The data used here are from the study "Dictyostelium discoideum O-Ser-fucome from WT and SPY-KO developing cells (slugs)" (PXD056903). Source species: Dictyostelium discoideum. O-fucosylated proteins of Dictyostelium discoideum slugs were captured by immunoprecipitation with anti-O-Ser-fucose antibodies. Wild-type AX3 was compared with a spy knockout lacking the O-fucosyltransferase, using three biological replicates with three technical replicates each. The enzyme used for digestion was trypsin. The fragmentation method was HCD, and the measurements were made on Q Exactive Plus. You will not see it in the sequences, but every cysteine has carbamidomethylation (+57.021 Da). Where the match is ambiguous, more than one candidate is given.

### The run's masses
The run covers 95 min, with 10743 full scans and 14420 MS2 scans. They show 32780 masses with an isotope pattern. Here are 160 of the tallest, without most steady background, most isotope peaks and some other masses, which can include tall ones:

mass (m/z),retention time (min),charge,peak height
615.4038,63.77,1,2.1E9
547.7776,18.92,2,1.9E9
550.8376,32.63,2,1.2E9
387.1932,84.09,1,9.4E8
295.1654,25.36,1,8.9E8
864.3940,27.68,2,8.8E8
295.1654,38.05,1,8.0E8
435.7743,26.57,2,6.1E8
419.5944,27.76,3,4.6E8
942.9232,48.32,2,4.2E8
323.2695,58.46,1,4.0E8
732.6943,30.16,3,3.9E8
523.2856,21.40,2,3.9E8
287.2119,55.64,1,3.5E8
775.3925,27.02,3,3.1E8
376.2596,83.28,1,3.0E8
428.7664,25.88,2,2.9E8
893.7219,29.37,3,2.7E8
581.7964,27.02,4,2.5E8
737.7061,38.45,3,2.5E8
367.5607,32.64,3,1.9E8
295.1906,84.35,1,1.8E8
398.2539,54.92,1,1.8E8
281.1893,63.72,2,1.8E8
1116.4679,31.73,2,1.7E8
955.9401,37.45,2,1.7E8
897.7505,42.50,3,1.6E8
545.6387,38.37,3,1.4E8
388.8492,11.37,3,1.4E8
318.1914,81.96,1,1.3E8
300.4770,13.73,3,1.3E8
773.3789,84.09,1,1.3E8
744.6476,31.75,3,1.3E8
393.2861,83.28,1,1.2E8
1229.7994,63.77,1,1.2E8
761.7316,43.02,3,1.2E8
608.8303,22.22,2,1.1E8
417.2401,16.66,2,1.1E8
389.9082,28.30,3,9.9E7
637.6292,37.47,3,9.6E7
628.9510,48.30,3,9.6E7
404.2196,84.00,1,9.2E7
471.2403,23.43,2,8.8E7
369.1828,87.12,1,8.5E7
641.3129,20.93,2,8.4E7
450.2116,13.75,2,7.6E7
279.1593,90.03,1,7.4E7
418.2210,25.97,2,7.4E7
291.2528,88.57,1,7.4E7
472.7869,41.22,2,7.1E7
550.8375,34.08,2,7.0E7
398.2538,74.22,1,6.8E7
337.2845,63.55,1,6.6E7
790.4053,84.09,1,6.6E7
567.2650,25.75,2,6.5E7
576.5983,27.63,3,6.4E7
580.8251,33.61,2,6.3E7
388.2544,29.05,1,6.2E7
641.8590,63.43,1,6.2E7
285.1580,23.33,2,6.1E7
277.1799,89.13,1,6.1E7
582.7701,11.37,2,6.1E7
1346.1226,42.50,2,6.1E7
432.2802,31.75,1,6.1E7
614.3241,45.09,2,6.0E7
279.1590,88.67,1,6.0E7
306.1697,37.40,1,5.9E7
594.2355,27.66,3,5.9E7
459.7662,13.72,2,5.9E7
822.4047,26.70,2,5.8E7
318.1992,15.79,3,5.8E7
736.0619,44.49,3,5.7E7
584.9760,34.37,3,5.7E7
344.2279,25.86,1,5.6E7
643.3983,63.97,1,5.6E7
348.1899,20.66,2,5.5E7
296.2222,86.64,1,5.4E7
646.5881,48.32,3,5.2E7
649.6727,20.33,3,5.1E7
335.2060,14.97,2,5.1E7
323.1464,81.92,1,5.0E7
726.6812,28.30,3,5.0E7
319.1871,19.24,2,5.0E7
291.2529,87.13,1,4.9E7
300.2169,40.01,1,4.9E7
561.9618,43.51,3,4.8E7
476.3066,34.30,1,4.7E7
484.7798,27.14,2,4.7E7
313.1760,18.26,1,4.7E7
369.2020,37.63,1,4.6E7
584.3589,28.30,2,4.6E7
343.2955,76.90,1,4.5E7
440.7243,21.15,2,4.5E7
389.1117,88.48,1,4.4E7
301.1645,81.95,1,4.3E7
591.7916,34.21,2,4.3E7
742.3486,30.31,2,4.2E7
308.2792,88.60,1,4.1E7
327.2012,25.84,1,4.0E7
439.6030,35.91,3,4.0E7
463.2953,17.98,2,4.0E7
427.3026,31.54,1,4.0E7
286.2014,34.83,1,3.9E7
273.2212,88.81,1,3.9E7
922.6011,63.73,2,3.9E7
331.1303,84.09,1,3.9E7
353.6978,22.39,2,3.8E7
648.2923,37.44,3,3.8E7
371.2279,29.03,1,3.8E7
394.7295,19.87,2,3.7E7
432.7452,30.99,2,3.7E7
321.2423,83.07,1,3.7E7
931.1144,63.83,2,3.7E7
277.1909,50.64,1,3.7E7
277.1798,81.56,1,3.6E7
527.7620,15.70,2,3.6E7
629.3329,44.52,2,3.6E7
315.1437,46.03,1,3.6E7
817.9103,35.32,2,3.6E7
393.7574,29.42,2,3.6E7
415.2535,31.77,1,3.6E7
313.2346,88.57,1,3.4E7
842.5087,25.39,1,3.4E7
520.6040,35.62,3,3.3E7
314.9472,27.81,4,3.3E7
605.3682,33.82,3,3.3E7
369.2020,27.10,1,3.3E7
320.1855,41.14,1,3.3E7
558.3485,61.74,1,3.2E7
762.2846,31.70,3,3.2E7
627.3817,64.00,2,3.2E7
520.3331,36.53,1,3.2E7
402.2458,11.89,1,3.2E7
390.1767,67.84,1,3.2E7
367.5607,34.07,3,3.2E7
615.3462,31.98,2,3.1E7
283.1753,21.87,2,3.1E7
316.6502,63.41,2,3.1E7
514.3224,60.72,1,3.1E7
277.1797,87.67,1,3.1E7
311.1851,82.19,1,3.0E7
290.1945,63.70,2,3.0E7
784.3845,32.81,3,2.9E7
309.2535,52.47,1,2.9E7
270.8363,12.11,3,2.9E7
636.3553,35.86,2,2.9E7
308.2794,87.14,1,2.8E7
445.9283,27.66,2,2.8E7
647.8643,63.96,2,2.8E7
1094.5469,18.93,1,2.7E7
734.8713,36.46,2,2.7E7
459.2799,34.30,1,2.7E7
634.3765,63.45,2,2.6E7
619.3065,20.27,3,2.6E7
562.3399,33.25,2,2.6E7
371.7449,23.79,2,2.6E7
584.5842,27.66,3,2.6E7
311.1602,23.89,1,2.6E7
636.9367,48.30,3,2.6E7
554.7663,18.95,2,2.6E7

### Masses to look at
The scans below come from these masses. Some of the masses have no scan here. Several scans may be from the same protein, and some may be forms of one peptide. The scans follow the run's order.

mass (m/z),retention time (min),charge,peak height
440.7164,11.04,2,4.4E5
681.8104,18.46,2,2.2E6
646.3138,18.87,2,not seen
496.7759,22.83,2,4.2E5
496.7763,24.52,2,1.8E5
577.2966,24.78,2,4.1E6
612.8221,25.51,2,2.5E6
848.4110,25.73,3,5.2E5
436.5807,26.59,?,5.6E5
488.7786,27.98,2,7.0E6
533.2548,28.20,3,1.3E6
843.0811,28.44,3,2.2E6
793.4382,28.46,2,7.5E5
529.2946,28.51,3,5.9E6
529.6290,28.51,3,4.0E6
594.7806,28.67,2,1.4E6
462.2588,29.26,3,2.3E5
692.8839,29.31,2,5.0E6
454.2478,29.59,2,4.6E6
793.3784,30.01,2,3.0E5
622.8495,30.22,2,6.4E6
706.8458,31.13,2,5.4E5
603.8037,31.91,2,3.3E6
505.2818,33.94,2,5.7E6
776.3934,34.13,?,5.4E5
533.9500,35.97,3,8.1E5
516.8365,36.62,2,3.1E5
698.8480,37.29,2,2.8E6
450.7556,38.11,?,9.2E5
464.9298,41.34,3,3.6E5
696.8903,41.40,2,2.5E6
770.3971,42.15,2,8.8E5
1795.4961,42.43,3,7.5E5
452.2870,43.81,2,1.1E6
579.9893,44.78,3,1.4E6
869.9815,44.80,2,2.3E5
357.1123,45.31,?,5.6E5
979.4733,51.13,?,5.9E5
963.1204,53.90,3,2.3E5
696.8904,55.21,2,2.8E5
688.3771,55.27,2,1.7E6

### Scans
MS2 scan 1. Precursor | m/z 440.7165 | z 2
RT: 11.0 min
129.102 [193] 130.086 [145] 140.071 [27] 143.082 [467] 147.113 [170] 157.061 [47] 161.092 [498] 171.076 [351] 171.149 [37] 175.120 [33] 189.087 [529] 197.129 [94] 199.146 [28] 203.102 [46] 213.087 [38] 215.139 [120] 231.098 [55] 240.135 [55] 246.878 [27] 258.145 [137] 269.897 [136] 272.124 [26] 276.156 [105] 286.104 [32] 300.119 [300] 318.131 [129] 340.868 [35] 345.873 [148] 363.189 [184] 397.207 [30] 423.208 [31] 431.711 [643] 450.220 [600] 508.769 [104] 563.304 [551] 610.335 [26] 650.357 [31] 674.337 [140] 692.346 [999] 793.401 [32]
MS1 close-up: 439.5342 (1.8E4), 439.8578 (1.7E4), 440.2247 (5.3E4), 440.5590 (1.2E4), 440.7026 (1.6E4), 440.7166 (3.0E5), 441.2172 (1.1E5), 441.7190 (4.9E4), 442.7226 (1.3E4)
Peak annotations: y1+ at 147.113, y2+ at 276.156, y3+ at 363.189, y4+ at 450.220, y5+ at 563.304, y6+ at 692.346, y7+ at 793.401, y7++ at 397.207, b2+ at 189.087, b3+ at 318.131, y1-H2O+ at 129.102, y1-NH3+ at 130.086, y2-H2O+ at 258.145, y6-H2O+ at 674.337, b2-H2O+ at 171.076, b3-H2O+ at 300.119, a2+ at 161.092, prec-H2O++ at 431.711, TE-CO internal at 203.102, TE-H2O internal at 213.087, TE internal at 231.098
Putative peptide: STEISSEK
Estimated probability: 0.99

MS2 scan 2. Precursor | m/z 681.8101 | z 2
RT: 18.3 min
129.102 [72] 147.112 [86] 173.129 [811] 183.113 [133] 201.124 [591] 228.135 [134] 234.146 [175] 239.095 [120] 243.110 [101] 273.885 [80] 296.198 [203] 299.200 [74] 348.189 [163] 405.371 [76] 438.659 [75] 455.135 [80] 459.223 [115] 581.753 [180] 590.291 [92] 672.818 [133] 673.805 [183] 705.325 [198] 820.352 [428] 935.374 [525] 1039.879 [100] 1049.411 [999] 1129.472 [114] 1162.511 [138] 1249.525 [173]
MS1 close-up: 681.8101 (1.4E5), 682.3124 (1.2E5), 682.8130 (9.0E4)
Peak annotations: y1+ at 147.112, y2+ at 234.146, y3+ at 348.189, y5+ at 590.291, y6+ at 705.325, y7+ at 820.352, y8+ at 935.374, y9+ at 1049.411, y10+ at 1162.511, y10++ at 581.753, y11+ at 1249.525, b2+ at 201.124, b10+ at 1129.472, y1-H2O+ at 129.102, y4-NH3+ at 459.223, b2-H2O+ at 183.113, b3-H2O+ at 296.198, a2+ at 173.129, prec-H2O++ at 672.818, IN internal at 228.135, NQ internal at 243.110
Putative peptide: ISINDDDNQNSK
Estimated probability: 0.99

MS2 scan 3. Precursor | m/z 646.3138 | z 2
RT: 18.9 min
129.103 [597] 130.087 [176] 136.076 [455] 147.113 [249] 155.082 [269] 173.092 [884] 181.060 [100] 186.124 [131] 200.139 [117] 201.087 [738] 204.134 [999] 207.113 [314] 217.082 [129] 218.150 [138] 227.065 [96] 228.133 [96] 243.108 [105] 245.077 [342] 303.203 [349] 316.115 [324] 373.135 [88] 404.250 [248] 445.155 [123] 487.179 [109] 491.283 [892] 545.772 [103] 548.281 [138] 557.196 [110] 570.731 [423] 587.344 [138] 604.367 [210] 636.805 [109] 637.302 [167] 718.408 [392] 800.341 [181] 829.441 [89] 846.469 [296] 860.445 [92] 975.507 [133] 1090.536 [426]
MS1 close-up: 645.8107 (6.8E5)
Peak annotations: y1+ at 147.113, y2+ at 204.134, y3+ at 303.203, y4+ at 404.250, y5+ at 491.283, y6+ at 604.367, y7+ at 718.408, y8+ at 846.469, y9+ at 975.507, y10+ at 1090.536, y10++ at 545.772, b2+ at 201.087, b3+ at 316.115, b4+ at 445.155, b7+ at 800.341, y1-H2O+ at 129.103, y1-NH3+ at 130.087, y2-H2O+ at 186.124, y6-NH3+ at 587.344, y8-NH3+ at 829.441, a2+ at 173.092, prec-H2O++ at 636.805, prec-NH3++ at 637.302, NI-CO internal at 200.139, ED-CO internal at 217.082, ED-H2O internal at 227.065, NI internal at 228.133, QN internal at 243.108, ED internal at 245.077, DEQ internal at 373.135, DEQN internal at 487.179
Putative peptide: AEDEQNISTVGK selected as M+1
Estimated probability: 0.99

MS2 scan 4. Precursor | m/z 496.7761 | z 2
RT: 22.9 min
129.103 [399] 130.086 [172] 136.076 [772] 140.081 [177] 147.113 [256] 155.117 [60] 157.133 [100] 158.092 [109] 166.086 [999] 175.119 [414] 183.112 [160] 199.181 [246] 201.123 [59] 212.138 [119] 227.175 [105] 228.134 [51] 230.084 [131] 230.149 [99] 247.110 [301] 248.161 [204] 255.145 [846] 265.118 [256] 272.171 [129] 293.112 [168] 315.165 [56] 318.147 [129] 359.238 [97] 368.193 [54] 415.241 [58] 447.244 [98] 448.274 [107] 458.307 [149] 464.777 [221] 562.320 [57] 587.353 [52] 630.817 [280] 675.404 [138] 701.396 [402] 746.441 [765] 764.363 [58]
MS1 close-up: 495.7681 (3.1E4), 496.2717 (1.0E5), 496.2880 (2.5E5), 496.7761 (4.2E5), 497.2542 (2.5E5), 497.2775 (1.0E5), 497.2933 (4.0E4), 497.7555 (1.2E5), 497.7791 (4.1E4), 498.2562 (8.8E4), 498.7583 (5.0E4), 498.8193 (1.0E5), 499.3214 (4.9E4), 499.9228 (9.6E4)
Peak annotations: y1+ at 147.113, y2+ at 248.161, y4+ at 448.274, y5+ at 562.320, y6+ at 675.404, y7+ at 746.441, y8++ at 447.244, b2+ at 247.110, b3+ at 318.147, y1-H2O+ at 129.103, y1-NH3+ at 130.086, y2-H2O+ at 230.149, y8-CH4SO++ at 415.241, b2-CH4SO+ at 183.112, prec-CH4SO++ at 464.777, LNS internal at 315.165
Putative peptide: VM[Oxidation]ALNSITK
Estimated probability: 0.99
Probable co-eluting peptide: YENEVALR, 2+, precursor 497.25. Ions: y1+ at 175.119, b2+ at 293.112, y3+ at 359.238, y4+ at 458.307, y5+ at 587.353, y6+ at 701.396

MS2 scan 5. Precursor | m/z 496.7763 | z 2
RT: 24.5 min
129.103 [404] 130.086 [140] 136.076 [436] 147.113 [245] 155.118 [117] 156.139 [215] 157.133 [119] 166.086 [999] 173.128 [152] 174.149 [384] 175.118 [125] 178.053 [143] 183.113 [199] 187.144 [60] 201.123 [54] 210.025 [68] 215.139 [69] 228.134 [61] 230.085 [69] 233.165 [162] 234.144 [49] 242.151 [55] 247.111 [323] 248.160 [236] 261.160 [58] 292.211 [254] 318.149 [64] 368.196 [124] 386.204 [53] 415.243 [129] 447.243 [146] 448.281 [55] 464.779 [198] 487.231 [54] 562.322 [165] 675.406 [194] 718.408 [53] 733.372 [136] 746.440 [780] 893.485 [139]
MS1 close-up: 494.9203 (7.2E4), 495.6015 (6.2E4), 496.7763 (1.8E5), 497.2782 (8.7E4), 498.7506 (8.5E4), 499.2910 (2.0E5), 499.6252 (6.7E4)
The same precursor as scan 4, but 2 min later. Shared peaks include scan 4's b3+, y1+, y2+, y4+, y5+, y6+, y7+ and y8++.
Peak annotations: y1+ at 147.113, y2+ at 248.160, y4+ at 448.281, y5+ at 562.322, y6+ at 675.406, y7+ at 746.440, y8+ at 893.485, y8++ at 447.243, b2+ at 247.111, b3+ at 318.149, y1-H2O+ at 129.103, y1-NH3+ at 130.086, y8-CH4SO++ at 415.243, b2-CH4SO+ at 183.113, prec-CH4SO++ at 464.779, ALNS internal at 386.204
Putative peptide: VM[Oxidation]ALNSITK
Estimated probability: 0.99

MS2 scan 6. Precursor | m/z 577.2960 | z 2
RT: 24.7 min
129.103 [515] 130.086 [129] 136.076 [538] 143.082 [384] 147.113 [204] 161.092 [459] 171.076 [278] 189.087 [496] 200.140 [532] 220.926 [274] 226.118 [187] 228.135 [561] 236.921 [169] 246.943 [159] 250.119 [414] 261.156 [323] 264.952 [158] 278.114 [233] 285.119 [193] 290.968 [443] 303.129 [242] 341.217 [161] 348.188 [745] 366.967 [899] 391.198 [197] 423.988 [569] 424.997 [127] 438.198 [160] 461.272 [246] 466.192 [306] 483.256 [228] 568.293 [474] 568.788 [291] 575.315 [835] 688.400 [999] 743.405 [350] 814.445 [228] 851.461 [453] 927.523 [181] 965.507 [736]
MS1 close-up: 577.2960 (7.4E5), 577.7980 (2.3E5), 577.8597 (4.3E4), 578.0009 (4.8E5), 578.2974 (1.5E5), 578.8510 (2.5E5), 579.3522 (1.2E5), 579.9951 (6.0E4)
Peak annotations: y1+ at 147.113, y2+ at 261.156, y3+ at 348.188, y4+ at 461.272, y5+ at 575.315, y6+ at 688.400, y7+ at 851.461, y8+ at 965.507, y8++ at 483.256, b2+ at 189.087, b3+ at 303.129, b4+ at 466.192, y1-H2O+ at 129.103, y1-NH3+ at 130.086, b2-H2O+ at 171.076, b3-H2O+ at 285.119, a2+ at 161.092, a4+ at 438.198, prec-H2O++ at 568.293, prec-NH3++ at 568.788, IN-CO internal at 200.140, IN internal at 228.135, NY-CO internal at 250.119, NY internal at 278.114, INI internal at 341.217, NYI internal at 391.198, imm Y at 136.076
Putative peptide: STNYINISNK
Estimated probability: 0.99

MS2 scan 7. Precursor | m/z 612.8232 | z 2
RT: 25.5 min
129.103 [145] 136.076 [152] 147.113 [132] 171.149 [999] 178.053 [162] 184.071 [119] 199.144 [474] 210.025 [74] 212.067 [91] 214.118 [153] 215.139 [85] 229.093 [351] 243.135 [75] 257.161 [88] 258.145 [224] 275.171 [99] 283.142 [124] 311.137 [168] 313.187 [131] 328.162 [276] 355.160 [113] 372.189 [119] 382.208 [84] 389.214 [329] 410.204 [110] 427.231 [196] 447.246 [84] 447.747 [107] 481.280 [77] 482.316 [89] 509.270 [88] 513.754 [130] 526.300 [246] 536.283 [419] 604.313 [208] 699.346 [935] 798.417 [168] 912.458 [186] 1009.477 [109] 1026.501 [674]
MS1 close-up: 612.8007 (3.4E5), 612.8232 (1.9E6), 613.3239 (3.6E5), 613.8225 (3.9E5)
Peak annotations: y1+ at 147.113, y2+ at 275.171, y3+ at 389.214, y4+ at 536.283, y5+ at 699.346, y6+ at 798.417, y7+ at 912.458, y8+ at 1026.501, y8++ at 513.754, b2+ at 199.144, b3+ at 313.187, b4+ at 427.231, b5+ at 526.300, y1-H2O+ at 129.103, y2-H2O+ at 257.161, y2-NH3+ at 258.145, y3-NH3+ at 372.189, y8-NH3+ at 1009.477, b4-NH3+ at 410.204, b5-NH3+ at 509.270, a2+ at 171.149, prec-NH3++ at 604.313, VN internal at 214.118, NN internal at 229.093, YF-CO internal at 283.142, YF internal at 311.137, VNN internal at 328.162, imm Y at 136.076
Putative peptide: VVNNVYFNQK
Estimated probability: 0.99

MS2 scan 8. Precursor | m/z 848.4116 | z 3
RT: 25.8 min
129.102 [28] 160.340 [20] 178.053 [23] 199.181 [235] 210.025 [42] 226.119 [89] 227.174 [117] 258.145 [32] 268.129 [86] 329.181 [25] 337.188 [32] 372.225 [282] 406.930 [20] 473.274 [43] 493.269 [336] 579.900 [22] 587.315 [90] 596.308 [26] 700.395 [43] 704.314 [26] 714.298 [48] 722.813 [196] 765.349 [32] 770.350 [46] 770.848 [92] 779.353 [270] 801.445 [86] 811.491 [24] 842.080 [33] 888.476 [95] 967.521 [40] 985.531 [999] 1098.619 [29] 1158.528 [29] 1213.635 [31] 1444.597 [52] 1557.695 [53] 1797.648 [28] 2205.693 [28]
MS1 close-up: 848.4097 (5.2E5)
Peak annotations: y3+ at 372.225, y4+ at 473.274, y5+ at 587.315, y6+ at 700.395, y7+ at 801.445, y8+ at 888.476, y9+ at 985.531, y9++ at 493.269, y10+ at 1098.619, y11+ at 1213.635, y21++ at 1158.528, b2+ at 227.174, b13+ at 1444.597, b13++ at 722.813, b14+ at 1557.695, b14++ at 779.353, y1-H2O+ at 129.102, y2-NH3+ at 258.145, y9-H2O+ at 967.521, b13-NH3++ at 714.298, b14-H2O++ at 770.350, b14-NH3++ at 770.848, a2+ at 199.181, prec-H2O+++ at 842.080, PQ internal at 226.119, LSQ internal at 329.181
Putative peptide: ILSQM[Oxidation]HSSSNNNDLPSTLNTPQK selected as M+1
Estimated probability: 0.90

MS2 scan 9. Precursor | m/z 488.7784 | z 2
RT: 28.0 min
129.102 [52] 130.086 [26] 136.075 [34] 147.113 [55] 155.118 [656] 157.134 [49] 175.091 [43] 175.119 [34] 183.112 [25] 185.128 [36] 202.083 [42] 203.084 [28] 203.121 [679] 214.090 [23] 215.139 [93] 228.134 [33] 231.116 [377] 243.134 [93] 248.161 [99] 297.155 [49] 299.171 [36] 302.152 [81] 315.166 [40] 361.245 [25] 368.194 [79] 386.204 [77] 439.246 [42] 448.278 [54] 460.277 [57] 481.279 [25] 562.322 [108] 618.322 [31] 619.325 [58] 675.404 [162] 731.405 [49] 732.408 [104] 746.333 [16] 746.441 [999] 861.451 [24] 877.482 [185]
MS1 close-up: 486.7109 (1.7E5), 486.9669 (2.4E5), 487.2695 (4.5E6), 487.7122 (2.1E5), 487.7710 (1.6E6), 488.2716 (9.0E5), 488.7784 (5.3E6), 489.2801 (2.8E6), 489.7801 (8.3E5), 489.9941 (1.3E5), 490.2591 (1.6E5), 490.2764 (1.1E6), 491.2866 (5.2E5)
Relative to scan 4, the neutral mass is about 16.00 Da lighter. Recurring here: scan 4's y1+, y2+, y4+, y5+, y6+ and y7+. Shifted by that mass, divided by the ion's charge: that scan's b2+ to 231.116, b3+ to 302.152, y8++ to 439.246.
Peak annotations: y1+ at 147.113, y2+ at 248.161, y3+ at 361.245, y4+ at 448.278, y5+ at 562.322, y6+ at 675.404, y7+ at 746.441, y8+ at 877.482, y8++ at 439.246, b2+ at 231.116, b3+ at 302.152, y1-H2O+ at 129.102, y1-NH3+ at 130.086, a2+ at 203.121, AL-CO internal at 157.134, MA-CO internal at 175.091, AL internal at 185.128, NS internal at 202.083, MA internal at 203.084, IT internal at 215.139, LN internal at 228.134, LNS-H2O internal at 297.155, ALN internal at 299.171, LNS internal at 315.166, ALNS internal at 386.204
Putative peptide: VMALNSITK
Estimated probability: 0.99

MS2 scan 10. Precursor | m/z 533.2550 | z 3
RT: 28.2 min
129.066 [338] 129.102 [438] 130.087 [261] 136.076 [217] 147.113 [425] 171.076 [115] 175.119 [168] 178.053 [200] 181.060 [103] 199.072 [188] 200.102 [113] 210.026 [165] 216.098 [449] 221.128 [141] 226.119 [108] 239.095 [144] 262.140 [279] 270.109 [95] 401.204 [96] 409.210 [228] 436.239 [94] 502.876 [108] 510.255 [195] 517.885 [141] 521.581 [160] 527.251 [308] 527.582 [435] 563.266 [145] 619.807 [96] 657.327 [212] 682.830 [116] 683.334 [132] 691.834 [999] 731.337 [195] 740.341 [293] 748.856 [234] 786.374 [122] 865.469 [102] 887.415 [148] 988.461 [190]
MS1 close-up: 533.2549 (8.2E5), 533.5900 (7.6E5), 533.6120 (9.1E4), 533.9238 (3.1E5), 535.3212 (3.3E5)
Peak annotations: y1+ at 147.113, y2+ at 262.140, y3+ at 409.210, y4+ at 510.255, y5+ at 657.327, y6+ at 786.374, y7+ at 887.415, y8+ at 988.461, y9++ at 563.266, y10++ at 619.807, y12++ at 691.834, y13++ at 748.856, b2+ at 216.098, y1-H2O+ at 129.102, y1-NH3+ at 130.087, y12-H2O++ at 682.830, y13-NH3++ at 740.341, b2-NH3+ at 199.072, prec-H2O+++ at 527.251, prec-NH3+++ at 527.582, y12-H2O++ 13C at 683.334
Putative peptide: TNGSLHTTEFTFDK
Estimated probability: 0.99

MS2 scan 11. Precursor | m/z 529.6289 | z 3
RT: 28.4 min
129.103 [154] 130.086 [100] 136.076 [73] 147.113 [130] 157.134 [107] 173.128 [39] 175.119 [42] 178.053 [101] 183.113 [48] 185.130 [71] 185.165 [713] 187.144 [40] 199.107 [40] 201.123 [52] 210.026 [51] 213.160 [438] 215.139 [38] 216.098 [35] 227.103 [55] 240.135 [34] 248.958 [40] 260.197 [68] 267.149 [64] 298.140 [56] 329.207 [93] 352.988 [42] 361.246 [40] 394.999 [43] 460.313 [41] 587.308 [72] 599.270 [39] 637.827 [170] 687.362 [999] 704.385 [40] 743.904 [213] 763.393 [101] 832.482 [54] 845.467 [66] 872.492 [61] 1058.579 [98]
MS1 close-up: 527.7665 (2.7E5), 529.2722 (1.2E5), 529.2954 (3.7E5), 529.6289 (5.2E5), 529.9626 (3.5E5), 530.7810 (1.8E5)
Peak annotations: y1+ at 147.113, y2+ at 260.197, y3+ at 361.246, y4+ at 460.313, y6+ at 704.385, y7+ at 832.482, y9+ at 1058.579, y10++ at 587.308, y11++ at 637.827, y12++ at 687.362, y13++ at 743.904, b2+ at 213.160, y1-H2O+ at 129.103, y1-NH3+ at 130.086, a2+ at 185.165, VT-CO internal at 173.128, VT-H2O internal at 183.113, TL-CO internal at 187.144, PE-CO internal at 199.107, VT internal at 201.123, TL internal at 215.139, PE internal at 227.103, PEKED internal at 599.270
Putative peptide: VLVTDPEKEDVTLK selected as M+1
Estimated probability: 0.99

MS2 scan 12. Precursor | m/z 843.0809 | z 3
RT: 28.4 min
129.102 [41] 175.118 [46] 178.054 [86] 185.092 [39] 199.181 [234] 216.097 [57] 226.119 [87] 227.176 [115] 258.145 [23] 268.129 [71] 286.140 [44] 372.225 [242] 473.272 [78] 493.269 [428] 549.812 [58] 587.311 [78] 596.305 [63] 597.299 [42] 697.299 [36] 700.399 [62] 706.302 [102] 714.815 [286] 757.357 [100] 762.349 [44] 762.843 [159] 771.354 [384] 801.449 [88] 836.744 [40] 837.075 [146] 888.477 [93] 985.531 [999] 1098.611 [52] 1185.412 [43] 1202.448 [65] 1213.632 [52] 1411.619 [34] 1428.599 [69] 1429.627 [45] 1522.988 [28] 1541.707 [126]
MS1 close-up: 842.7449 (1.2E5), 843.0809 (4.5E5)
Peak annotations: y3+ at 372.225, y4+ at 473.272, y5+ at 587.311, y6+ at 700.399, y7+ at 801.449, y8+ at 888.477, y9+ at 985.531, y9++ at 493.269, y10+ at 1098.611, y10++ at 549.812, y11+ at 1213.632, b2+ at 227.176, b13++ at 714.815, b14+ at 1541.707, b14++ at 771.354, y1-H2O+ at 129.102, y2-NH3+ at 258.145, b13-NH3++ at 706.302, b14-H2O++ at 762.349, b14-NH3++ at 762.843, a2+ at 199.181, prec-H2O+++ at 836.744, prec-NH3+++ at 837.075, PS internal at 185.092, SQ internal at 216.097, PQ internal at 226.119, PST-H2O internal at 268.129, PST internal at 286.140
Putative peptide: ILSQMHSSSNNNDLPSTLNTPQK selected as M+1
Estimated probability: 0.90

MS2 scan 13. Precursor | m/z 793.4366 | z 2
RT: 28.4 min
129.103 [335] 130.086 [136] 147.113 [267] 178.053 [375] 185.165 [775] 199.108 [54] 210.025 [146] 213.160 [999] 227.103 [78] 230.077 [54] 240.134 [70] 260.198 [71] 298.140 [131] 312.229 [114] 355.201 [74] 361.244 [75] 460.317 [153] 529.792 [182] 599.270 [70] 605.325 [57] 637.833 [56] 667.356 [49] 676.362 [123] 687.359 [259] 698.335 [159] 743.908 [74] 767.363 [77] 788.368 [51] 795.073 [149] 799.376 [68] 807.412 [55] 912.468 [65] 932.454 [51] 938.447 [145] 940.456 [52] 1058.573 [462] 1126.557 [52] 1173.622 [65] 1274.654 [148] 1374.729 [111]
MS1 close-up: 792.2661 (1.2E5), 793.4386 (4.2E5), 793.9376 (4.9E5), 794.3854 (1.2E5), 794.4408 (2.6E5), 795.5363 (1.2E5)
Peak annotations: y1+ at 147.113, y2+ at 260.198, y3+ at 361.244, y4+ at 460.317, y9+ at 1058.573, y9++ at 529.792, y10+ at 1173.622, y11+ at 1274.654, y11++ at 637.833, y12++ at 687.359, y13++ at 743.908, b2+ at 213.160, b3+ at 312.229, b10+ at 1126.557, y1-H2O+ at 129.103, y1-NH3+ at 130.086, a2+ at 185.165, PE-CO internal at 199.108, PE internal at 227.103, PEK internal at 355.201, PEKED internal at 599.270, PEKEDV internal at 698.335
Putative peptide: VLVTDPEKEDVTLK
Estimated probability: 0.99

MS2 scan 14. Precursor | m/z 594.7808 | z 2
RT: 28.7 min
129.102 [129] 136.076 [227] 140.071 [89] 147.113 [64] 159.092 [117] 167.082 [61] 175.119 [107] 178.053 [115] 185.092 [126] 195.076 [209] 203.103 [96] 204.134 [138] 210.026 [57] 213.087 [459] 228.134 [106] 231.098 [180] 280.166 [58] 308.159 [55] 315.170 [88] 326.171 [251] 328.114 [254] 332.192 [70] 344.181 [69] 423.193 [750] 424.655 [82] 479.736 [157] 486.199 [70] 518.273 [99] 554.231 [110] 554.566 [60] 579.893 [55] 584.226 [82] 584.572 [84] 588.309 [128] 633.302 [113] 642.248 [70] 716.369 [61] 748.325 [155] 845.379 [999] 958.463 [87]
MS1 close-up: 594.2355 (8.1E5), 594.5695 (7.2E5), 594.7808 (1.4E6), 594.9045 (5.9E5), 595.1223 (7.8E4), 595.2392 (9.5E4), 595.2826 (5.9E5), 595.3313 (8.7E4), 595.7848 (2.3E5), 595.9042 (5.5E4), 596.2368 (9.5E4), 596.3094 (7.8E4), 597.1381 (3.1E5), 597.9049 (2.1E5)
Peak annotations: y1+ at 147.113, y2+ at 204.134, y3+ at 332.192, y4+ at 518.273, y5+ at 633.302, y6+ at 748.325, y7+ at 845.379, y7++ at 423.193, y8+ at 958.463, y8++ at 479.736, b2+ at 231.098, b3+ at 344.181, y1-H2O+ at 129.102, y3-NH3+ at 315.170, b2-H2O+ at 213.087, b3-H2O+ at 326.171, a2+ at 203.103, PDD internal at 328.114, PDDWQ internal at 642.248, imm W at 159.092
Putative peptide: ETLPDDWQGK
Estimated probability: 0.99

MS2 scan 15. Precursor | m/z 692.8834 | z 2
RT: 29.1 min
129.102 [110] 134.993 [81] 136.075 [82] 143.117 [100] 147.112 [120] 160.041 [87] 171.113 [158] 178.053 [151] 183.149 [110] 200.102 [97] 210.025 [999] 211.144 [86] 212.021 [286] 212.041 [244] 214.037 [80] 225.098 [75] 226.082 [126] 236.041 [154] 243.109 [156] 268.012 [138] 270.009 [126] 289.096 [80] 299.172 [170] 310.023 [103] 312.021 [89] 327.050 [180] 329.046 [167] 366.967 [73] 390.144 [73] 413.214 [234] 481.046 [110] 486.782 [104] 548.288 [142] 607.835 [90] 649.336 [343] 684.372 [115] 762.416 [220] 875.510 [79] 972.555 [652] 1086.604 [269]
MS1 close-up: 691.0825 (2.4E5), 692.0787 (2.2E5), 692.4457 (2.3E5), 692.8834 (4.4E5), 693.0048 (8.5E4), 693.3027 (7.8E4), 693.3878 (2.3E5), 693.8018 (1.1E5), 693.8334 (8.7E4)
Peak annotations: y1+ at 147.112, y4+ at 548.288, y5+ at 649.336, y6+ at 762.416, y7+ at 875.510, y8+ at 972.555, y8++ at 486.782, y9+ at 1086.604, y10++ at 607.835, b2+ at 171.113, b3+ at 299.172, b4+ at 413.214, y1-H2O+ at 129.102, a2+ at 143.117, prec-NH3++ at 684.372, PI-CO internal at 183.149, AQ internal at 200.102, PI internal at 211.144, QN internal at 243.109, CQ internal at 289.096, TCQ internal at 390.144
Putative peptide: VAQNPIITCQIK
Estimated probability: 0.99

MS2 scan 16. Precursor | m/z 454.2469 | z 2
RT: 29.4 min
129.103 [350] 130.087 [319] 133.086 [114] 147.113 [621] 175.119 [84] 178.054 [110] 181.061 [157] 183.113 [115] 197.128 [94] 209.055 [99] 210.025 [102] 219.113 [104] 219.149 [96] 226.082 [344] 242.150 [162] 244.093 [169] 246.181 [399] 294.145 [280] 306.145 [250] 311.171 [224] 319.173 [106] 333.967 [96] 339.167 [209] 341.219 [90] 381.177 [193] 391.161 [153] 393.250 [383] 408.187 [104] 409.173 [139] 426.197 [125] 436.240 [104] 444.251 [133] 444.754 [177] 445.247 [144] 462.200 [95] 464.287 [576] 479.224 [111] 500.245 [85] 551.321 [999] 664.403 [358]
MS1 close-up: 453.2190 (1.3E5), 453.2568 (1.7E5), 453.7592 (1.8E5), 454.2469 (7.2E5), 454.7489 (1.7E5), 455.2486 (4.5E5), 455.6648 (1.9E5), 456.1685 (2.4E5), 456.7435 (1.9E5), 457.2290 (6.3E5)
Peak annotations: y1+ at 147.113, y2+ at 246.181, y3+ at 393.250, y4+ at 464.287, y5+ at 551.321, y6+ at 664.403, b2+ at 244.093, y1-H2O+ at 129.103, y1-NH3+ at 130.087, b2-H2O+ at 226.082, b3-H2O+ at 339.167, b4-H2O+ at 426.197, prec-H2O++ at 445.247, AF internal at 219.113, SAF internal at 306.145
Putative peptide: ENLSAFVK
Estimated probability: 0.99

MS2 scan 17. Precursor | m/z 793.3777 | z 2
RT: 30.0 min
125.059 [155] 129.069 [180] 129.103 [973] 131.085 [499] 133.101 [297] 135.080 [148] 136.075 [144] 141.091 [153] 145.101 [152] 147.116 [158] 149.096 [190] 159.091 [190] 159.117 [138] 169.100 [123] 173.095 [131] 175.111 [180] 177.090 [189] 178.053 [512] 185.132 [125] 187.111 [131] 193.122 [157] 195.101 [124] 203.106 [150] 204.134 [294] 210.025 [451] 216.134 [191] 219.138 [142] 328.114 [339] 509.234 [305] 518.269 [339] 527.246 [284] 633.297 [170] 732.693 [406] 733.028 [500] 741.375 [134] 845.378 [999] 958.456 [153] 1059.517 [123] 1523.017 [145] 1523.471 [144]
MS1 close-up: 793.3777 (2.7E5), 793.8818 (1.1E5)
Relative to scan 14, this peptide measures about 397.19 Da heavier. Shared peaks include scan 14's y2+, y4+, y5+, y7+ and y8+. Shifted by that mass: scan 14's b3+ to 741.375 (b7+ here).
Peak annotations: y2+ at 204.134, y4+ at 518.269, y5+ at 633.297, y7+ at 845.378, y8+ at 958.456, y9+ at 1059.517, b5+ at 527.246, b7+ at 741.375, y1-H2O+ at 129.103, y2-NH3+ at 187.111, b5-H2O+ at 509.234, PDD internal at 328.114, imm W at 159.091
Putative peptide: [Gln->pyro-Glu]-QASKETLPDDWQGK
Estimated probability: 0.90

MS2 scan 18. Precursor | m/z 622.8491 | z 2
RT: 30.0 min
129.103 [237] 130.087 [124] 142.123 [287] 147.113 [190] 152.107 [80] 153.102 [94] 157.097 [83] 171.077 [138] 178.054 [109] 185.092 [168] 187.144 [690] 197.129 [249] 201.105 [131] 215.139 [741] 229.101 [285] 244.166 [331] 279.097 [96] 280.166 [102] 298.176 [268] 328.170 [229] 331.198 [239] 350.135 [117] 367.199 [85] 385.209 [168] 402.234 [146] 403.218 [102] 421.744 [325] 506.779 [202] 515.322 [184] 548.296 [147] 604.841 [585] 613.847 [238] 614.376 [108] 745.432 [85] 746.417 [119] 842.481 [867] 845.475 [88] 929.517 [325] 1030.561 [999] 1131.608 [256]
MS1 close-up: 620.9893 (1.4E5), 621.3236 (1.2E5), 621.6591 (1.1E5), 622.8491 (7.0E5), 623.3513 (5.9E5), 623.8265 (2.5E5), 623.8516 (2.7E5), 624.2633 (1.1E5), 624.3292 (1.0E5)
Peak annotations: y1+ at 147.113, y2+ at 244.166, y3+ at 331.198, y4+ at 402.234, y5+ at 515.322, y7+ at 745.432, y8+ at 842.481, y8++ at 421.744, y9+ at 929.517, y10+ at 1030.561, y11+ at 1131.608, b2+ at 215.139, b4+ at 403.218, y1-H2O+ at 129.103, y1-NH3+ at 130.087, y10-H2O++ at 506.779, b2-H2O+ at 197.129, b3-H2O+ at 298.176, b4-H2O+ at 385.209, a2+ at 187.144, prec-H2O++ at 613.847, SP-CO internal at 157.097, SP internal at 185.092, PM-CO internal at 201.105, PM internal at 229.101, PMV internal at 328.170
Putative peptide: ITTSPMVIASPK
Estimated probability: 0.99

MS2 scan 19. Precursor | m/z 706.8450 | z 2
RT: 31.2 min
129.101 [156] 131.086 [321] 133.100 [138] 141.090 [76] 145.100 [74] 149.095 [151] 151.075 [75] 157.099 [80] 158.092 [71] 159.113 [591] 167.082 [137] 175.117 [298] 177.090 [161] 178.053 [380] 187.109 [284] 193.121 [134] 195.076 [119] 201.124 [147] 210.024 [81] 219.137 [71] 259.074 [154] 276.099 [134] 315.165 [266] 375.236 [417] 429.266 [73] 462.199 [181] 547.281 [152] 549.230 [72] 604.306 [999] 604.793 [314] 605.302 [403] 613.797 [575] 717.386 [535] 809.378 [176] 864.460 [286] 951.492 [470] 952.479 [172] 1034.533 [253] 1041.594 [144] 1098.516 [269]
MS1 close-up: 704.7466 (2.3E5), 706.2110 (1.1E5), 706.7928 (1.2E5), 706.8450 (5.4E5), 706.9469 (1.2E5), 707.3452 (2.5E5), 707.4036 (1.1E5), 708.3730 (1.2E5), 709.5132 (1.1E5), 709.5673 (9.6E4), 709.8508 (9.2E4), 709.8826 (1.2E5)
Peak annotations: y1+ at 175.117, y3+ at 375.236, y5+ at 547.281, y6+ at 604.306, y7+ at 717.386, y8+ at 864.460, y9+ at 951.492, y10+ at 1098.516, y11++ at 613.797, b2+ at 187.109, b3+ at 315.165, b4+ at 462.199, b5+ at 549.230, b7+ at 809.378, y1-NH3+ at 158.092, y11-H2O++ at 604.793, a2+ at 159.113, SI internal at 201.124, QM[Oxidation] internal at 276.099
Putative peptide: SVQM[Oxidation]SFIGGDSIR
Estimated probability: 0.99

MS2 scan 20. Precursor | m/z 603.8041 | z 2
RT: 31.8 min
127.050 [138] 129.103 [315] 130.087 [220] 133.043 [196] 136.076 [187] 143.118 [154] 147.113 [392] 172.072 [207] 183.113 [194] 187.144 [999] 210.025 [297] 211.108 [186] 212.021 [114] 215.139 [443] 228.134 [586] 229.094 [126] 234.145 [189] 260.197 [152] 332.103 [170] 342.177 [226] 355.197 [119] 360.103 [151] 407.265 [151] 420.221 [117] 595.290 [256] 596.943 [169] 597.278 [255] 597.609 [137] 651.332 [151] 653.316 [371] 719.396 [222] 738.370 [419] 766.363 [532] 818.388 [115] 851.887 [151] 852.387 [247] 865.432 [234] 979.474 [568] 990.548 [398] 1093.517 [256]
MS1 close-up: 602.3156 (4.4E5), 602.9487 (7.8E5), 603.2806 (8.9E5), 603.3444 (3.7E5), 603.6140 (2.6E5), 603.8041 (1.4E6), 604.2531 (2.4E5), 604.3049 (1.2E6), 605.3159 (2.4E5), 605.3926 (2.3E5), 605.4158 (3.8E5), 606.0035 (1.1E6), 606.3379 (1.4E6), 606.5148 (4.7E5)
Peak annotations: y1+ at 147.113, y2+ at 260.197, y3+ at 407.265, y5+ at 651.332, y6+ at 766.363, y7+ at 865.432, y8+ at 979.474, y9+ at 1093.517, b2+ at 228.134, b3+ at 342.177, y1-H2O+ at 129.103, y1-NH3+ at 130.087, b2-NH3+ at 211.108, prec-NH3++ at 595.290, DDE internal at 360.103
Putative peptide: INNVDDEFLK
Estimated probability: 0.99

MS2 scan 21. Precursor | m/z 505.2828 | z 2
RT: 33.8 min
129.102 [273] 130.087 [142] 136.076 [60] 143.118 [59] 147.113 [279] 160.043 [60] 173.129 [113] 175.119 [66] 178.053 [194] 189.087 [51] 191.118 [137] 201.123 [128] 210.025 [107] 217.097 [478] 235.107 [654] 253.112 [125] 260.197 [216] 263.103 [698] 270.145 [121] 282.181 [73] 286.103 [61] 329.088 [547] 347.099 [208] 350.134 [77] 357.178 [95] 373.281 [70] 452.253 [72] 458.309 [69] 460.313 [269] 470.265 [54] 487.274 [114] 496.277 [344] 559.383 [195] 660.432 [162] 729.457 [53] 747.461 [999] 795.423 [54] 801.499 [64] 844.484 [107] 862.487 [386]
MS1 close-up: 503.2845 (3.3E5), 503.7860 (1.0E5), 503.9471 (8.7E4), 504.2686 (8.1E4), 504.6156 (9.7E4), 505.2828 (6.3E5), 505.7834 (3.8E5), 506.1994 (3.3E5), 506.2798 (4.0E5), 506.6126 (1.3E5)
Peak annotations: y1+ at 147.113, y2+ at 260.197, y3+ at 373.281, y4+ at 460.313, y5+ at 559.383, y6+ at 660.432, y7+ at 747.461, y8+ at 862.487, b2+ at 263.103, b3+ at 350.134, y1-H2O+ at 129.102, y1-NH3+ at 130.087, y7-H2O+ at 729.457, y8-H2O+ at 844.484, a2+ at 235.107, prec-H2O++ at 496.277, TV-CO internal at 173.129, ST internal at 189.087, TV internal at 201.123
Putative peptide: FDSTVSLLK
Estimated probability: 0.99

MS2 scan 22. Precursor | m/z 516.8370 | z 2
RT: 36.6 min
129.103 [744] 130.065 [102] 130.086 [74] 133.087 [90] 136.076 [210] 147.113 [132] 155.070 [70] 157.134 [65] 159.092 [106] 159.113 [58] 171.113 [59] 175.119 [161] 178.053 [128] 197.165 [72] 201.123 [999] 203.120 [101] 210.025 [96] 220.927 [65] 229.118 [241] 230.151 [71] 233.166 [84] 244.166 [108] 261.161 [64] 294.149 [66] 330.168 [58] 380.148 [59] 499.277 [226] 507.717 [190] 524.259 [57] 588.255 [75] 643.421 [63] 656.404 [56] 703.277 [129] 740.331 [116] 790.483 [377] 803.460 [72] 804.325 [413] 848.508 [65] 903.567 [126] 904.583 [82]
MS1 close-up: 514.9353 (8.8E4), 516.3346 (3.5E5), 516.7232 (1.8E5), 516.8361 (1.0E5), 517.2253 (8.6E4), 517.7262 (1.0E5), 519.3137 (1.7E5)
Peak annotations: y1+ at 175.119, y5+ at 643.421, y6+ at 790.483, y7+ at 903.567
Putative peptide: KIFLELIR selected as M+1
Estimated probability: 0.90

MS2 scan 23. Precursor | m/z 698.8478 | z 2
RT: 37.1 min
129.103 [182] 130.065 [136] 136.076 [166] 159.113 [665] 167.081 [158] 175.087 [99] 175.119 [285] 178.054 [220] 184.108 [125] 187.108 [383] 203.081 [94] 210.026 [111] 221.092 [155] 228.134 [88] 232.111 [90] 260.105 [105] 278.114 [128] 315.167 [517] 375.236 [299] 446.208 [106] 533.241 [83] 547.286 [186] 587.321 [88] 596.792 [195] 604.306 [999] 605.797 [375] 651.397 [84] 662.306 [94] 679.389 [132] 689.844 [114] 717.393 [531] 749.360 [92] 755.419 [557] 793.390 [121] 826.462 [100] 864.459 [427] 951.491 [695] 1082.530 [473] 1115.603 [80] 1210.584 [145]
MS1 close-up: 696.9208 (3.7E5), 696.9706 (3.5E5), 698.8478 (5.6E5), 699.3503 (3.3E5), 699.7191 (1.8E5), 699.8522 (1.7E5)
Compared with scan 19, this peptide measures about 15.99 Da lighter. Recurring here: scan 19's b3+, y1+, y3+, y5+, y6+, y7+, y8+ and y9+. Shifted by that mass, divided by the ion's charge: scan 19's b4+ to 446.208, b5+ to 533.241, b7+ to 793.390, y10+ to 1082.530, y11++ to 605.797.
Peak annotations: y1+ at 175.119, y3+ at 375.236, y5+ at 547.286, y6+ at 604.306, y7+ at 717.393, y8+ at 864.459, y9+ at 951.491, y10+ at 1082.530, y11+ at 1210.584, y11++ at 605.797, b2+ at 187.108, b3+ at 315.167, b4+ at 446.208, b5+ at 533.241, b7+ at 793.390, y11-H2O++ at 596.792, a2+ at 159.113, prec-H2O++ at 689.844, VQ internal at 228.134, QM-CO internal at 232.111, QM internal at 260.105
Putative peptide: SVQMSFIGGDSIR
Estimated probability: 0.99

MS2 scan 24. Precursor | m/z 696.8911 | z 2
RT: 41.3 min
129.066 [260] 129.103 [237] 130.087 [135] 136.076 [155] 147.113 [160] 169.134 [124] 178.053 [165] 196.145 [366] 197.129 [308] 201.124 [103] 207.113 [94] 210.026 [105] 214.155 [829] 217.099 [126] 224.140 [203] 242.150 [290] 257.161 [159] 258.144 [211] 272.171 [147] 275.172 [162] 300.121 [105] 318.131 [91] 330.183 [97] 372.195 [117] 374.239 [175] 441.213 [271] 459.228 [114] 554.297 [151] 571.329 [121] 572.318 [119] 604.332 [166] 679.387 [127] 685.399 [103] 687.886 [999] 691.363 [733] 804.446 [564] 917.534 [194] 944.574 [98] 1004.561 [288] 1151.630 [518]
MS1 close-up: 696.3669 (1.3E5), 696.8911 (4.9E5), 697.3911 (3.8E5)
Peak annotations: y1+ at 147.113, y2+ at 275.172, y3+ at 374.239, y5+ at 604.332, y6+ at 691.363, y7+ at 804.446, y8+ at 917.534, y9+ at 1004.561, y10+ at 1151.630, b2+ at 242.150, y1-H2O+ at 129.103, y1-NH3+ at 130.087, y2-H2O+ at 257.161, y2-NH3+ at 258.144, b2-H2O+ at 224.140, b3-NH3+ at 372.195, b4-NH3+ at 459.228, b5-H2O+ at 571.329, b6-NH3+ at 685.399, a2+ at 214.155, prec-H2O++ at 687.886, SL internal at 201.124, STE-H2O internal at 300.121, STE internal at 318.131
Putative peptide: QIFSLISTEVQK
Estimated probability: 0.99

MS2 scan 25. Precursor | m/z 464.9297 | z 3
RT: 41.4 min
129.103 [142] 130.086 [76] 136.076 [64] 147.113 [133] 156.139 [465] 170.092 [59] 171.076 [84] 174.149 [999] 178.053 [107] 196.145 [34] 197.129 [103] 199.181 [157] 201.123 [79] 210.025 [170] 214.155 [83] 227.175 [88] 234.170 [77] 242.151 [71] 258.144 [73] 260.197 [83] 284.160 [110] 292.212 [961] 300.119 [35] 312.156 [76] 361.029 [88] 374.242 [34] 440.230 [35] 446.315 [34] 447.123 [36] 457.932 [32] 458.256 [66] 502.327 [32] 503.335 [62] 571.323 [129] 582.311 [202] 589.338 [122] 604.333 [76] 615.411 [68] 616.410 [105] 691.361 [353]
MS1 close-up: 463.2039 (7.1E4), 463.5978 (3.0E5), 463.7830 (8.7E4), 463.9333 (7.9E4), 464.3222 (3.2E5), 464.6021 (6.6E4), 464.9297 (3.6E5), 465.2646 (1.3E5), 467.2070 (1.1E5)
Same neutral mass as scan 24, in a different charge state and at about the same time. Recurring here: that scan's b2+, y1+, y3+, y5+ and y6+.
Peak annotations: y1+ at 147.113, y3+ at 374.242, y5+ at 604.333, y6+ at 691.361, b2+ at 242.151, b5+ at 589.338, y1-H2O+ at 129.103, y1-NH3+ at 130.086, y2-NH3+ at 258.144, b5-H2O+ at 571.323, a2+ at 214.155
Putative peptide: QIFSLISTEVQK
Estimated probability: 0.99

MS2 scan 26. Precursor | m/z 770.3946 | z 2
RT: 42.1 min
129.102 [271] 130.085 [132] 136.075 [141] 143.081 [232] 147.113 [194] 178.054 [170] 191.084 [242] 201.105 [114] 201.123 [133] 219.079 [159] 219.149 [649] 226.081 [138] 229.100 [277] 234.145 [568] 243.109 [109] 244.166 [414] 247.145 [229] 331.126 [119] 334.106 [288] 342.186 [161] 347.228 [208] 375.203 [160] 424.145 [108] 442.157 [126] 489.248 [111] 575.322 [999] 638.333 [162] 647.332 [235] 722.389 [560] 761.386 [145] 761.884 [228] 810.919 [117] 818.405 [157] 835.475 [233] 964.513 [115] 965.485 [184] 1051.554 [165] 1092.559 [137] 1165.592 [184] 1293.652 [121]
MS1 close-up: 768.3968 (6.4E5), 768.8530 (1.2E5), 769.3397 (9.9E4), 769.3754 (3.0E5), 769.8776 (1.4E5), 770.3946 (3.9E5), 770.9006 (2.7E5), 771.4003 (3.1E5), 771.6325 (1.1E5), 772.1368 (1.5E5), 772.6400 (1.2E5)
Peak annotations: y1+ at 147.113, y2+ at 234.145, y3+ at 347.228, y5+ at 575.322, y6+ at 722.389, y7+ at 835.475, y8+ at 964.513, y9+ at 1051.554, y10+ at 1165.592, y11+ at 1293.652, y11++ at 647.332, b2+ at 247.145, b3+ at 375.203, b4+ at 489.248, b7+ at 818.405, y1-H2O+ at 129.102, y1-NH3+ at 130.085, a2+ at 219.149, prec-H2O++ at 761.386, prec-NH3++ at 761.884, PM-CO internal at 201.105, IS internal at 201.123, PM internal at 229.100, QN internal at 243.109, NSE internal at 331.126, PMI internal at 342.186
Putative peptide: FVQNSEIFPMISK
Estimated probability: 0.99

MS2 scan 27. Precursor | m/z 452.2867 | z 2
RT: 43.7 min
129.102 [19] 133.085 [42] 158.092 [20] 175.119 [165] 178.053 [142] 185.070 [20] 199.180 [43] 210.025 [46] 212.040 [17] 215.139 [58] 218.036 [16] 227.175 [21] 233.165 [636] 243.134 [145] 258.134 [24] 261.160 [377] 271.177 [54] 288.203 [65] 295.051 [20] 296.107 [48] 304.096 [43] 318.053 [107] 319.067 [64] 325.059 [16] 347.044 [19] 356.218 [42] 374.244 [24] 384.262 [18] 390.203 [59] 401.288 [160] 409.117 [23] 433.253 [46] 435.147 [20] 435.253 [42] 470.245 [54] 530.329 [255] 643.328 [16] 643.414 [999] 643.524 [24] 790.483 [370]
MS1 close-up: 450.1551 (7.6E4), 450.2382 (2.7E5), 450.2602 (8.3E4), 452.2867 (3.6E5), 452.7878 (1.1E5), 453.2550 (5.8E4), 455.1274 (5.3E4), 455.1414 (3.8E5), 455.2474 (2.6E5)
Peak annotations: y1+ at 175.119, y2+ at 288.203, y3+ at 401.288, y4+ at 530.329, y5+ at 643.414, y6+ at 790.483, b2+ at 261.160, b3+ at 374.244, y1-NH3+ at 158.092, y2-NH3+ at 271.177, y3-NH3+ at 384.262, a2+ at 233.165, LI-CO internal at 199.180, LE-CO internal at 215.139, LI internal at 227.175, LE internal at 243.134, LEL internal at 356.218, FLE internal at 390.203
Putative peptide: IFLELIR
Estimated probability: 0.99

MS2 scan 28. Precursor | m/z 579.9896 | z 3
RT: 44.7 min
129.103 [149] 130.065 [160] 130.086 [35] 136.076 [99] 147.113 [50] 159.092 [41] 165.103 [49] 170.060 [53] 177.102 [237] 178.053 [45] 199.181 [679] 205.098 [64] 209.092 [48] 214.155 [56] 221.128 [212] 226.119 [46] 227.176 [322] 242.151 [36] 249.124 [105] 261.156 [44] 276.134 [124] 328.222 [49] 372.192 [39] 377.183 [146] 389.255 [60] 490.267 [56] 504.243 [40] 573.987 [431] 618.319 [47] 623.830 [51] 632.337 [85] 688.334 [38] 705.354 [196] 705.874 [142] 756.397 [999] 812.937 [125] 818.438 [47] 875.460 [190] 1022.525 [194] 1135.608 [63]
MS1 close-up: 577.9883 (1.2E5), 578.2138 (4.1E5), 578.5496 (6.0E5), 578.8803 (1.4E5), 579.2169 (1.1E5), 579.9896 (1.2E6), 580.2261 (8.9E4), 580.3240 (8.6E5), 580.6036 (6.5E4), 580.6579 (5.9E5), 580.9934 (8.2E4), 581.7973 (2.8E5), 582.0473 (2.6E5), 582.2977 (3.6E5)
Peak annotations: y1+ at 147.113, y3+ at 389.255, y5+ at 618.319, y6+ at 705.354, y7+ at 818.438, y8+ at 875.460, y9+ at 1022.525, y10+ at 1135.608, y11++ at 632.337, y12++ at 705.874, y13++ at 756.397, y14++ at 812.937, b2+ at 227.176, b3+ at 328.222, y1-H2O+ at 129.103, y1-NH3+ at 130.086, y6-NH3+ at 688.334, y11-NH3++ at 623.830, a2+ at 199.181, prec-H2O+++ at 573.987, FG-CO internal at 177.102, FG internal at 205.098, QI-CO internal at 214.155, TF-CO internal at 221.128, QI internal at 242.151, TF internal at 249.124, FQ internal at 276.134, TFQ internal at 377.183, LTFQ internal at 490.267
Putative peptide: LLTFQIFGISNDNKK
Estimated probability: 0.99

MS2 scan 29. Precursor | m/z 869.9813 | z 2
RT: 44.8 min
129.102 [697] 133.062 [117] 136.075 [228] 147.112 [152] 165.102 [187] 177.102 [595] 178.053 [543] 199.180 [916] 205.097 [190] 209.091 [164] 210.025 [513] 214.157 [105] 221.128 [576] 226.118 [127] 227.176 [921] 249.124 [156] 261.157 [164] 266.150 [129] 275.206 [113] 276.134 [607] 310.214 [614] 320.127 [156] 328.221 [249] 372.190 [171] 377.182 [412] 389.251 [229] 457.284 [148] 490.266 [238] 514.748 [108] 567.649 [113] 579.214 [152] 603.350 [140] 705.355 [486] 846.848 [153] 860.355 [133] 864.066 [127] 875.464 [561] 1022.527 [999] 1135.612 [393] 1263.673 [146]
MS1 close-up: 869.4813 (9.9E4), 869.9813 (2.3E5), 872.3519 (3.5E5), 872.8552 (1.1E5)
Peak annotations: y1+ at 147.112, y2+ at 275.206, y3+ at 389.251, y6+ at 705.355, y8+ at 875.464, y9+ at 1022.527, y10+ at 1135.612, y11+ at 1263.673, b2+ at 227.176, b3+ at 328.221, b5+ at 603.350, y1-H2O+ at 129.102, b3-H2O+ at 310.214, b4-H2O+ at 457.284, a2+ at 199.180, FG-CO internal at 177.102, FG internal at 205.097, TF-CO internal at 221.128, TF internal at 249.124, FQ internal at 276.134, GISN internal at 372.190, TFQ internal at 377.182, LTFQ internal at 490.266
Putative peptide: LLTFQIFGISNDNKK selected as M+1
Estimated probability: 0.99

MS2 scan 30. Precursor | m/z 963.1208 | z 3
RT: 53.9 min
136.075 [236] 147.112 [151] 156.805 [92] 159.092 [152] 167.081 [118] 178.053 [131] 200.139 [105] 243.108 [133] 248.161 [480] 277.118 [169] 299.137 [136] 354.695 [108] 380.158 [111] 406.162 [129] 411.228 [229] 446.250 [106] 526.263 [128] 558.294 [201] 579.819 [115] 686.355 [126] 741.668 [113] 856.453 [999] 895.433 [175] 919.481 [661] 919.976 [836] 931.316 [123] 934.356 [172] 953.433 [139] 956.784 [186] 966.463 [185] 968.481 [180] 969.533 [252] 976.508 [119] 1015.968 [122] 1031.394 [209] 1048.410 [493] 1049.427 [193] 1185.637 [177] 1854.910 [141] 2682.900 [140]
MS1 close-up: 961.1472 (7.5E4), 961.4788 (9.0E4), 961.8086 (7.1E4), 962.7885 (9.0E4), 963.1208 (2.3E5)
Peak annotations: y1+ at 147.112, y2+ at 248.161, y3+ at 411.228, y4+ at 558.294, y5+ at 686.355, y7+ at 856.453, y8+ at 969.533, y16++ at 919.481, y17++ at 976.508, b7+ at 934.356, b8+ at 1048.410, b3-H2O+ at 380.158, b8-NH3+ at 1031.394, prec-NH3+++ at 956.784, NQ internal at 243.108, FE internal at 277.118, NPS internal at 299.137, FEE internal at 406.162, PSNIN internal at 526.263, imm Y at 136.075, y16++ 13C at 919.976
Putative peptide: YSFEEFMNPSNINQSQIGLQFYTK selected as M+2
Estimated probability: 0.90

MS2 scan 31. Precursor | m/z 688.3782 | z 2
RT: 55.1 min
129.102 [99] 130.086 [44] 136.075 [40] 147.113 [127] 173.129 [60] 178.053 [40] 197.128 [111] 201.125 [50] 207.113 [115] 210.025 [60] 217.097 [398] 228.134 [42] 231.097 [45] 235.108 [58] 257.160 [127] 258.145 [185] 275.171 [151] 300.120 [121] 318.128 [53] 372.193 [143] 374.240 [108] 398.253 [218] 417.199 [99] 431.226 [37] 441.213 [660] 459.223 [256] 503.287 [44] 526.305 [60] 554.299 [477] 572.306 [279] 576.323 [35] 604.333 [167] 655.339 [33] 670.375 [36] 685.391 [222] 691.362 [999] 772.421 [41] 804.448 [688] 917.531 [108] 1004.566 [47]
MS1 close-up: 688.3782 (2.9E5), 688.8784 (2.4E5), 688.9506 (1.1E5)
Relative to scan 25, this peptide measures about 17.03 Da lighter. The peaks in common include that scan's y1+, y3+, y5+ and y6+. Shifted by that mass: that scan's b5+ to 572.306.
Peak annotations: y1+ at 147.113, y2+ at 275.171, y3+ at 374.240, y4+ at 503.287, y5+ at 604.333, y6+ at 691.362, y7+ at 804.448, y8+ at 917.531, y9+ at 1004.566, y10++ at 576.323, b3+ at 372.193, b4+ at 459.223, b5+ at 572.306, b6+ at 685.391, b7+ at 772.421, y1-H2O+ at 129.102, y1-NH3+ at 130.086, y2-H2O+ at 257.160, y2-NH3+ at 258.145, b2-H2O+ at 207.113, b4-H2O+ at 441.213, b5-H2O+ at 554.299, a2+ at 197.128, a4+ at 431.226, SL-CO internal at 173.129, SL internal at 201.125, FS-H2O internal at 217.097, VQ internal at 228.134, TE internal at 231.097, FS internal at 235.108, STE-H2O internal at 300.120, STE internal at 318.128, STEV internal at 417.199
Putative peptide: [Gln->pyro-Glu]-QIFSLISTEVQK
Estimated probability: 0.99

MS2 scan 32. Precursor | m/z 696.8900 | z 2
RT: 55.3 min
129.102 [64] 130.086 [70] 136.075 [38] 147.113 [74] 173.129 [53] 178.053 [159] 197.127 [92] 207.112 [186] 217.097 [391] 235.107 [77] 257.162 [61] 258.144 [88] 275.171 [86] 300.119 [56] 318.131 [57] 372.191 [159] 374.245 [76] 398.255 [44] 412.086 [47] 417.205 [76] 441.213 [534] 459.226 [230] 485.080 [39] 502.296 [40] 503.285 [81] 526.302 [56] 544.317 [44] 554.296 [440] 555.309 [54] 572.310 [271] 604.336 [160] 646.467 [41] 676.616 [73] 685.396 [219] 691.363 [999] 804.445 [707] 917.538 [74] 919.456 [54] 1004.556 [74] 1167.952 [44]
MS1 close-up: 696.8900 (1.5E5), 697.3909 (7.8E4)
The same neutral mass as scan 25, at another charge, but 14 min later. Recurring here: that scan's y1+, y3+, y5+ and y6+.
Peak annotations: y1+ at 147.113, y2+ at 275.171, y3+ at 374.245, y4+ at 503.285, y5+ at 604.336, y6+ at 691.363, y7+ at 804.445, y8+ at 917.538, y9+ at 1004.556, y1-H2O+ at 129.102, y1-NH3+ at 130.086, y2-H2O+ at 257.162, y2-NH3+ at 258.144, b3-NH3+ at 372.191, b4-NH3+ at 459.226, b5-NH3+ at 572.310, b6-NH3+ at 685.396, FS-CO internal at 207.112, FS-H2O internal at 217.097, FS internal at 235.107, STE-H2O internal at 300.119, STE internal at 318.131
Putative peptide: QIFSLISTEVQK
Estimated probability: 0.99

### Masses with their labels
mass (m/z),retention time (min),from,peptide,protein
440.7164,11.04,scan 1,STEISSEK,RCR-type E3 ubiquitin transferase (Q54P29)
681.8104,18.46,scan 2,ISINDDDNQNSK,RCR-type E3 ubiquitin transferase (Q54P29)
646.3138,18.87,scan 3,AEDEQNISTVGK selected as M+1,RCR-type E3 ubiquitin transferase (Q54P29)
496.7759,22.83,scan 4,VM[Oxidation]ALNSITK,RCR-type E3 ubiquitin transferase (Q54P29)
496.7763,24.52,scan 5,VM[Oxidation]ALNSITK,RCR-type E3 ubiquitin transferase (Q54P29)
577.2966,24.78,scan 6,STNYINISNK,RCR-type E3 ubiquitin transferase (Q54P29)
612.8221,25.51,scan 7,VVNNVYFNQK,RCR-type E3 ubiquitin transferase (Q54P29)
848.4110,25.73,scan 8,ILSQM[Oxidation]HSSSNNNDLPSTLNTPQK selected as M+1,RCR-type E3 ubiquitin transferase (Q54P29)
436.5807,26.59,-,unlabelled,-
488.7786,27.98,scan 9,VMALNSITK,RCR-type E3 ubiquitin transferase (Q54P29)
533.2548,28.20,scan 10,TNGSLHTTEFTFDK,RCR-type E3 ubiquitin transferase (Q54P29)
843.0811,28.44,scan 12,ILSQMHSSSNNNDLPSTLNTPQK selected as M+1,RCR-type E3 ubiquitin transferase (Q54P29)
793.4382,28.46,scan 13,VLVTDPEKEDVTLK,RCR-type E3 ubiquitin transferase (Q54P29)
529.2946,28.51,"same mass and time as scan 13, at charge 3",VLVTDPEKEDVTLK,RCR-type E3 ubiquitin transferase (Q54P29)
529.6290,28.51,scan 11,VLVTDPEKEDVTLK selected as M+1,RCR-type E3 ubiquitin transferase (Q54P29)
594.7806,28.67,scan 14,ETLPDDWQGK,RCR-type E3 ubiquitin transferase (Q54P29)
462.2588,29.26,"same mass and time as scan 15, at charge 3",VAQNPIITCQIK,RCR-type E3 ubiquitin transferase (Q54P29)
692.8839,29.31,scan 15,VAQNPIITCQIK,RCR-type E3 ubiquitin transferase (Q54P29)
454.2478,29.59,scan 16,ENLSAFVK,RCR-type E3 ubiquitin transferase (Q54P29)
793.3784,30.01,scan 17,[Gln->pyro-Glu]-QASKETLPDDWQGK,RCR-type E3 ubiquitin transferase (Q54P29)
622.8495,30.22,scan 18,ITTSPMVIASPK,RCR-type E3 ubiquitin transferase (Q54P29)
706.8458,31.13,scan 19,SVQM[Oxidation]SFIGGDSIR,RCR-type E3 ubiquitin transferase (Q54P29)
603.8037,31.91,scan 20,INNVDDEFLK,RCR-type E3 ubiquitin transferase (Q54P29)
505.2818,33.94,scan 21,FDSTVSLLK,RCR-type E3 ubiquitin transferase (Q54P29)
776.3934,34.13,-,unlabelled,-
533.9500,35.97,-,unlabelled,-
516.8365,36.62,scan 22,KIFLELIR selected as M+1,RCR-type E3 ubiquitin transferase (Q54P29)
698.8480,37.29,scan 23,SVQMSFIGGDSIR,RCR-type E3 ubiquitin transferase (Q54P29)
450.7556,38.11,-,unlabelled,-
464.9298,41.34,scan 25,QIFSLISTEVQK,RCR-type E3 ubiquitin transferase (Q54P29)
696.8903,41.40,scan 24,QIFSLISTEVQK,RCR-type E3 ubiquitin transferase (Q54P29)
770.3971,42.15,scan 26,FVQNSEIFPMISK,RCR-type E3 ubiquitin transferase (Q54P29)
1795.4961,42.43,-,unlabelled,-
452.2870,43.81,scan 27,IFLELIR,RCR-type E3 ubiquitin transferase (Q54P29)
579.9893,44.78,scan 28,LLTFQIFGISNDNKK,RCR-type E3 ubiquitin transferase (Q54P29)
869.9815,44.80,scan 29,LLTFQIFGISNDNKK selected as M+1,RCR-type E3 ubiquitin transferase (Q54P29)
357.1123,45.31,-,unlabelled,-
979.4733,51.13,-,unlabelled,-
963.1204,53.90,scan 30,YSFEEFMNPSNINQSQIGLQFYTK selected as M+2,RCR-type E3 ubiquitin transferase (Q54P29)
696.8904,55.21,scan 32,QIFSLISTEVQK,RCR-type E3 ubiquitin transferase (Q54P29)
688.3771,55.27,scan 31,[Gln->pyro-Glu]-QIFSLISTEVQK,RCR-type E3 ubiquitin transferase (Q54P29)

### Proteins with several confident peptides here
- Scans 1, 2, 3, 4, 5, 6, 7, 8, 9, 10, 11, 12, 13, 14, 15, 16, 17, 18, 19, 20, 21, 22, 23, 24, 25, 26, 27, 28, 29, 30, 31 and 32: 23 peptides of RCR-type E3 ubiquitin transferase (DDB_G0284853, Q54P29). These scans cover residues 2702-2709, 2719-2746, 2854-2865, 2869-2892, 3024-3040, 3066-3091, 3141-3176, 3185-3196, 3256-3265, 3330-3341, 3362-3374, 3380-3393, 3400-3423, 3447-3458 and 3630-3643 of its 4164 residues.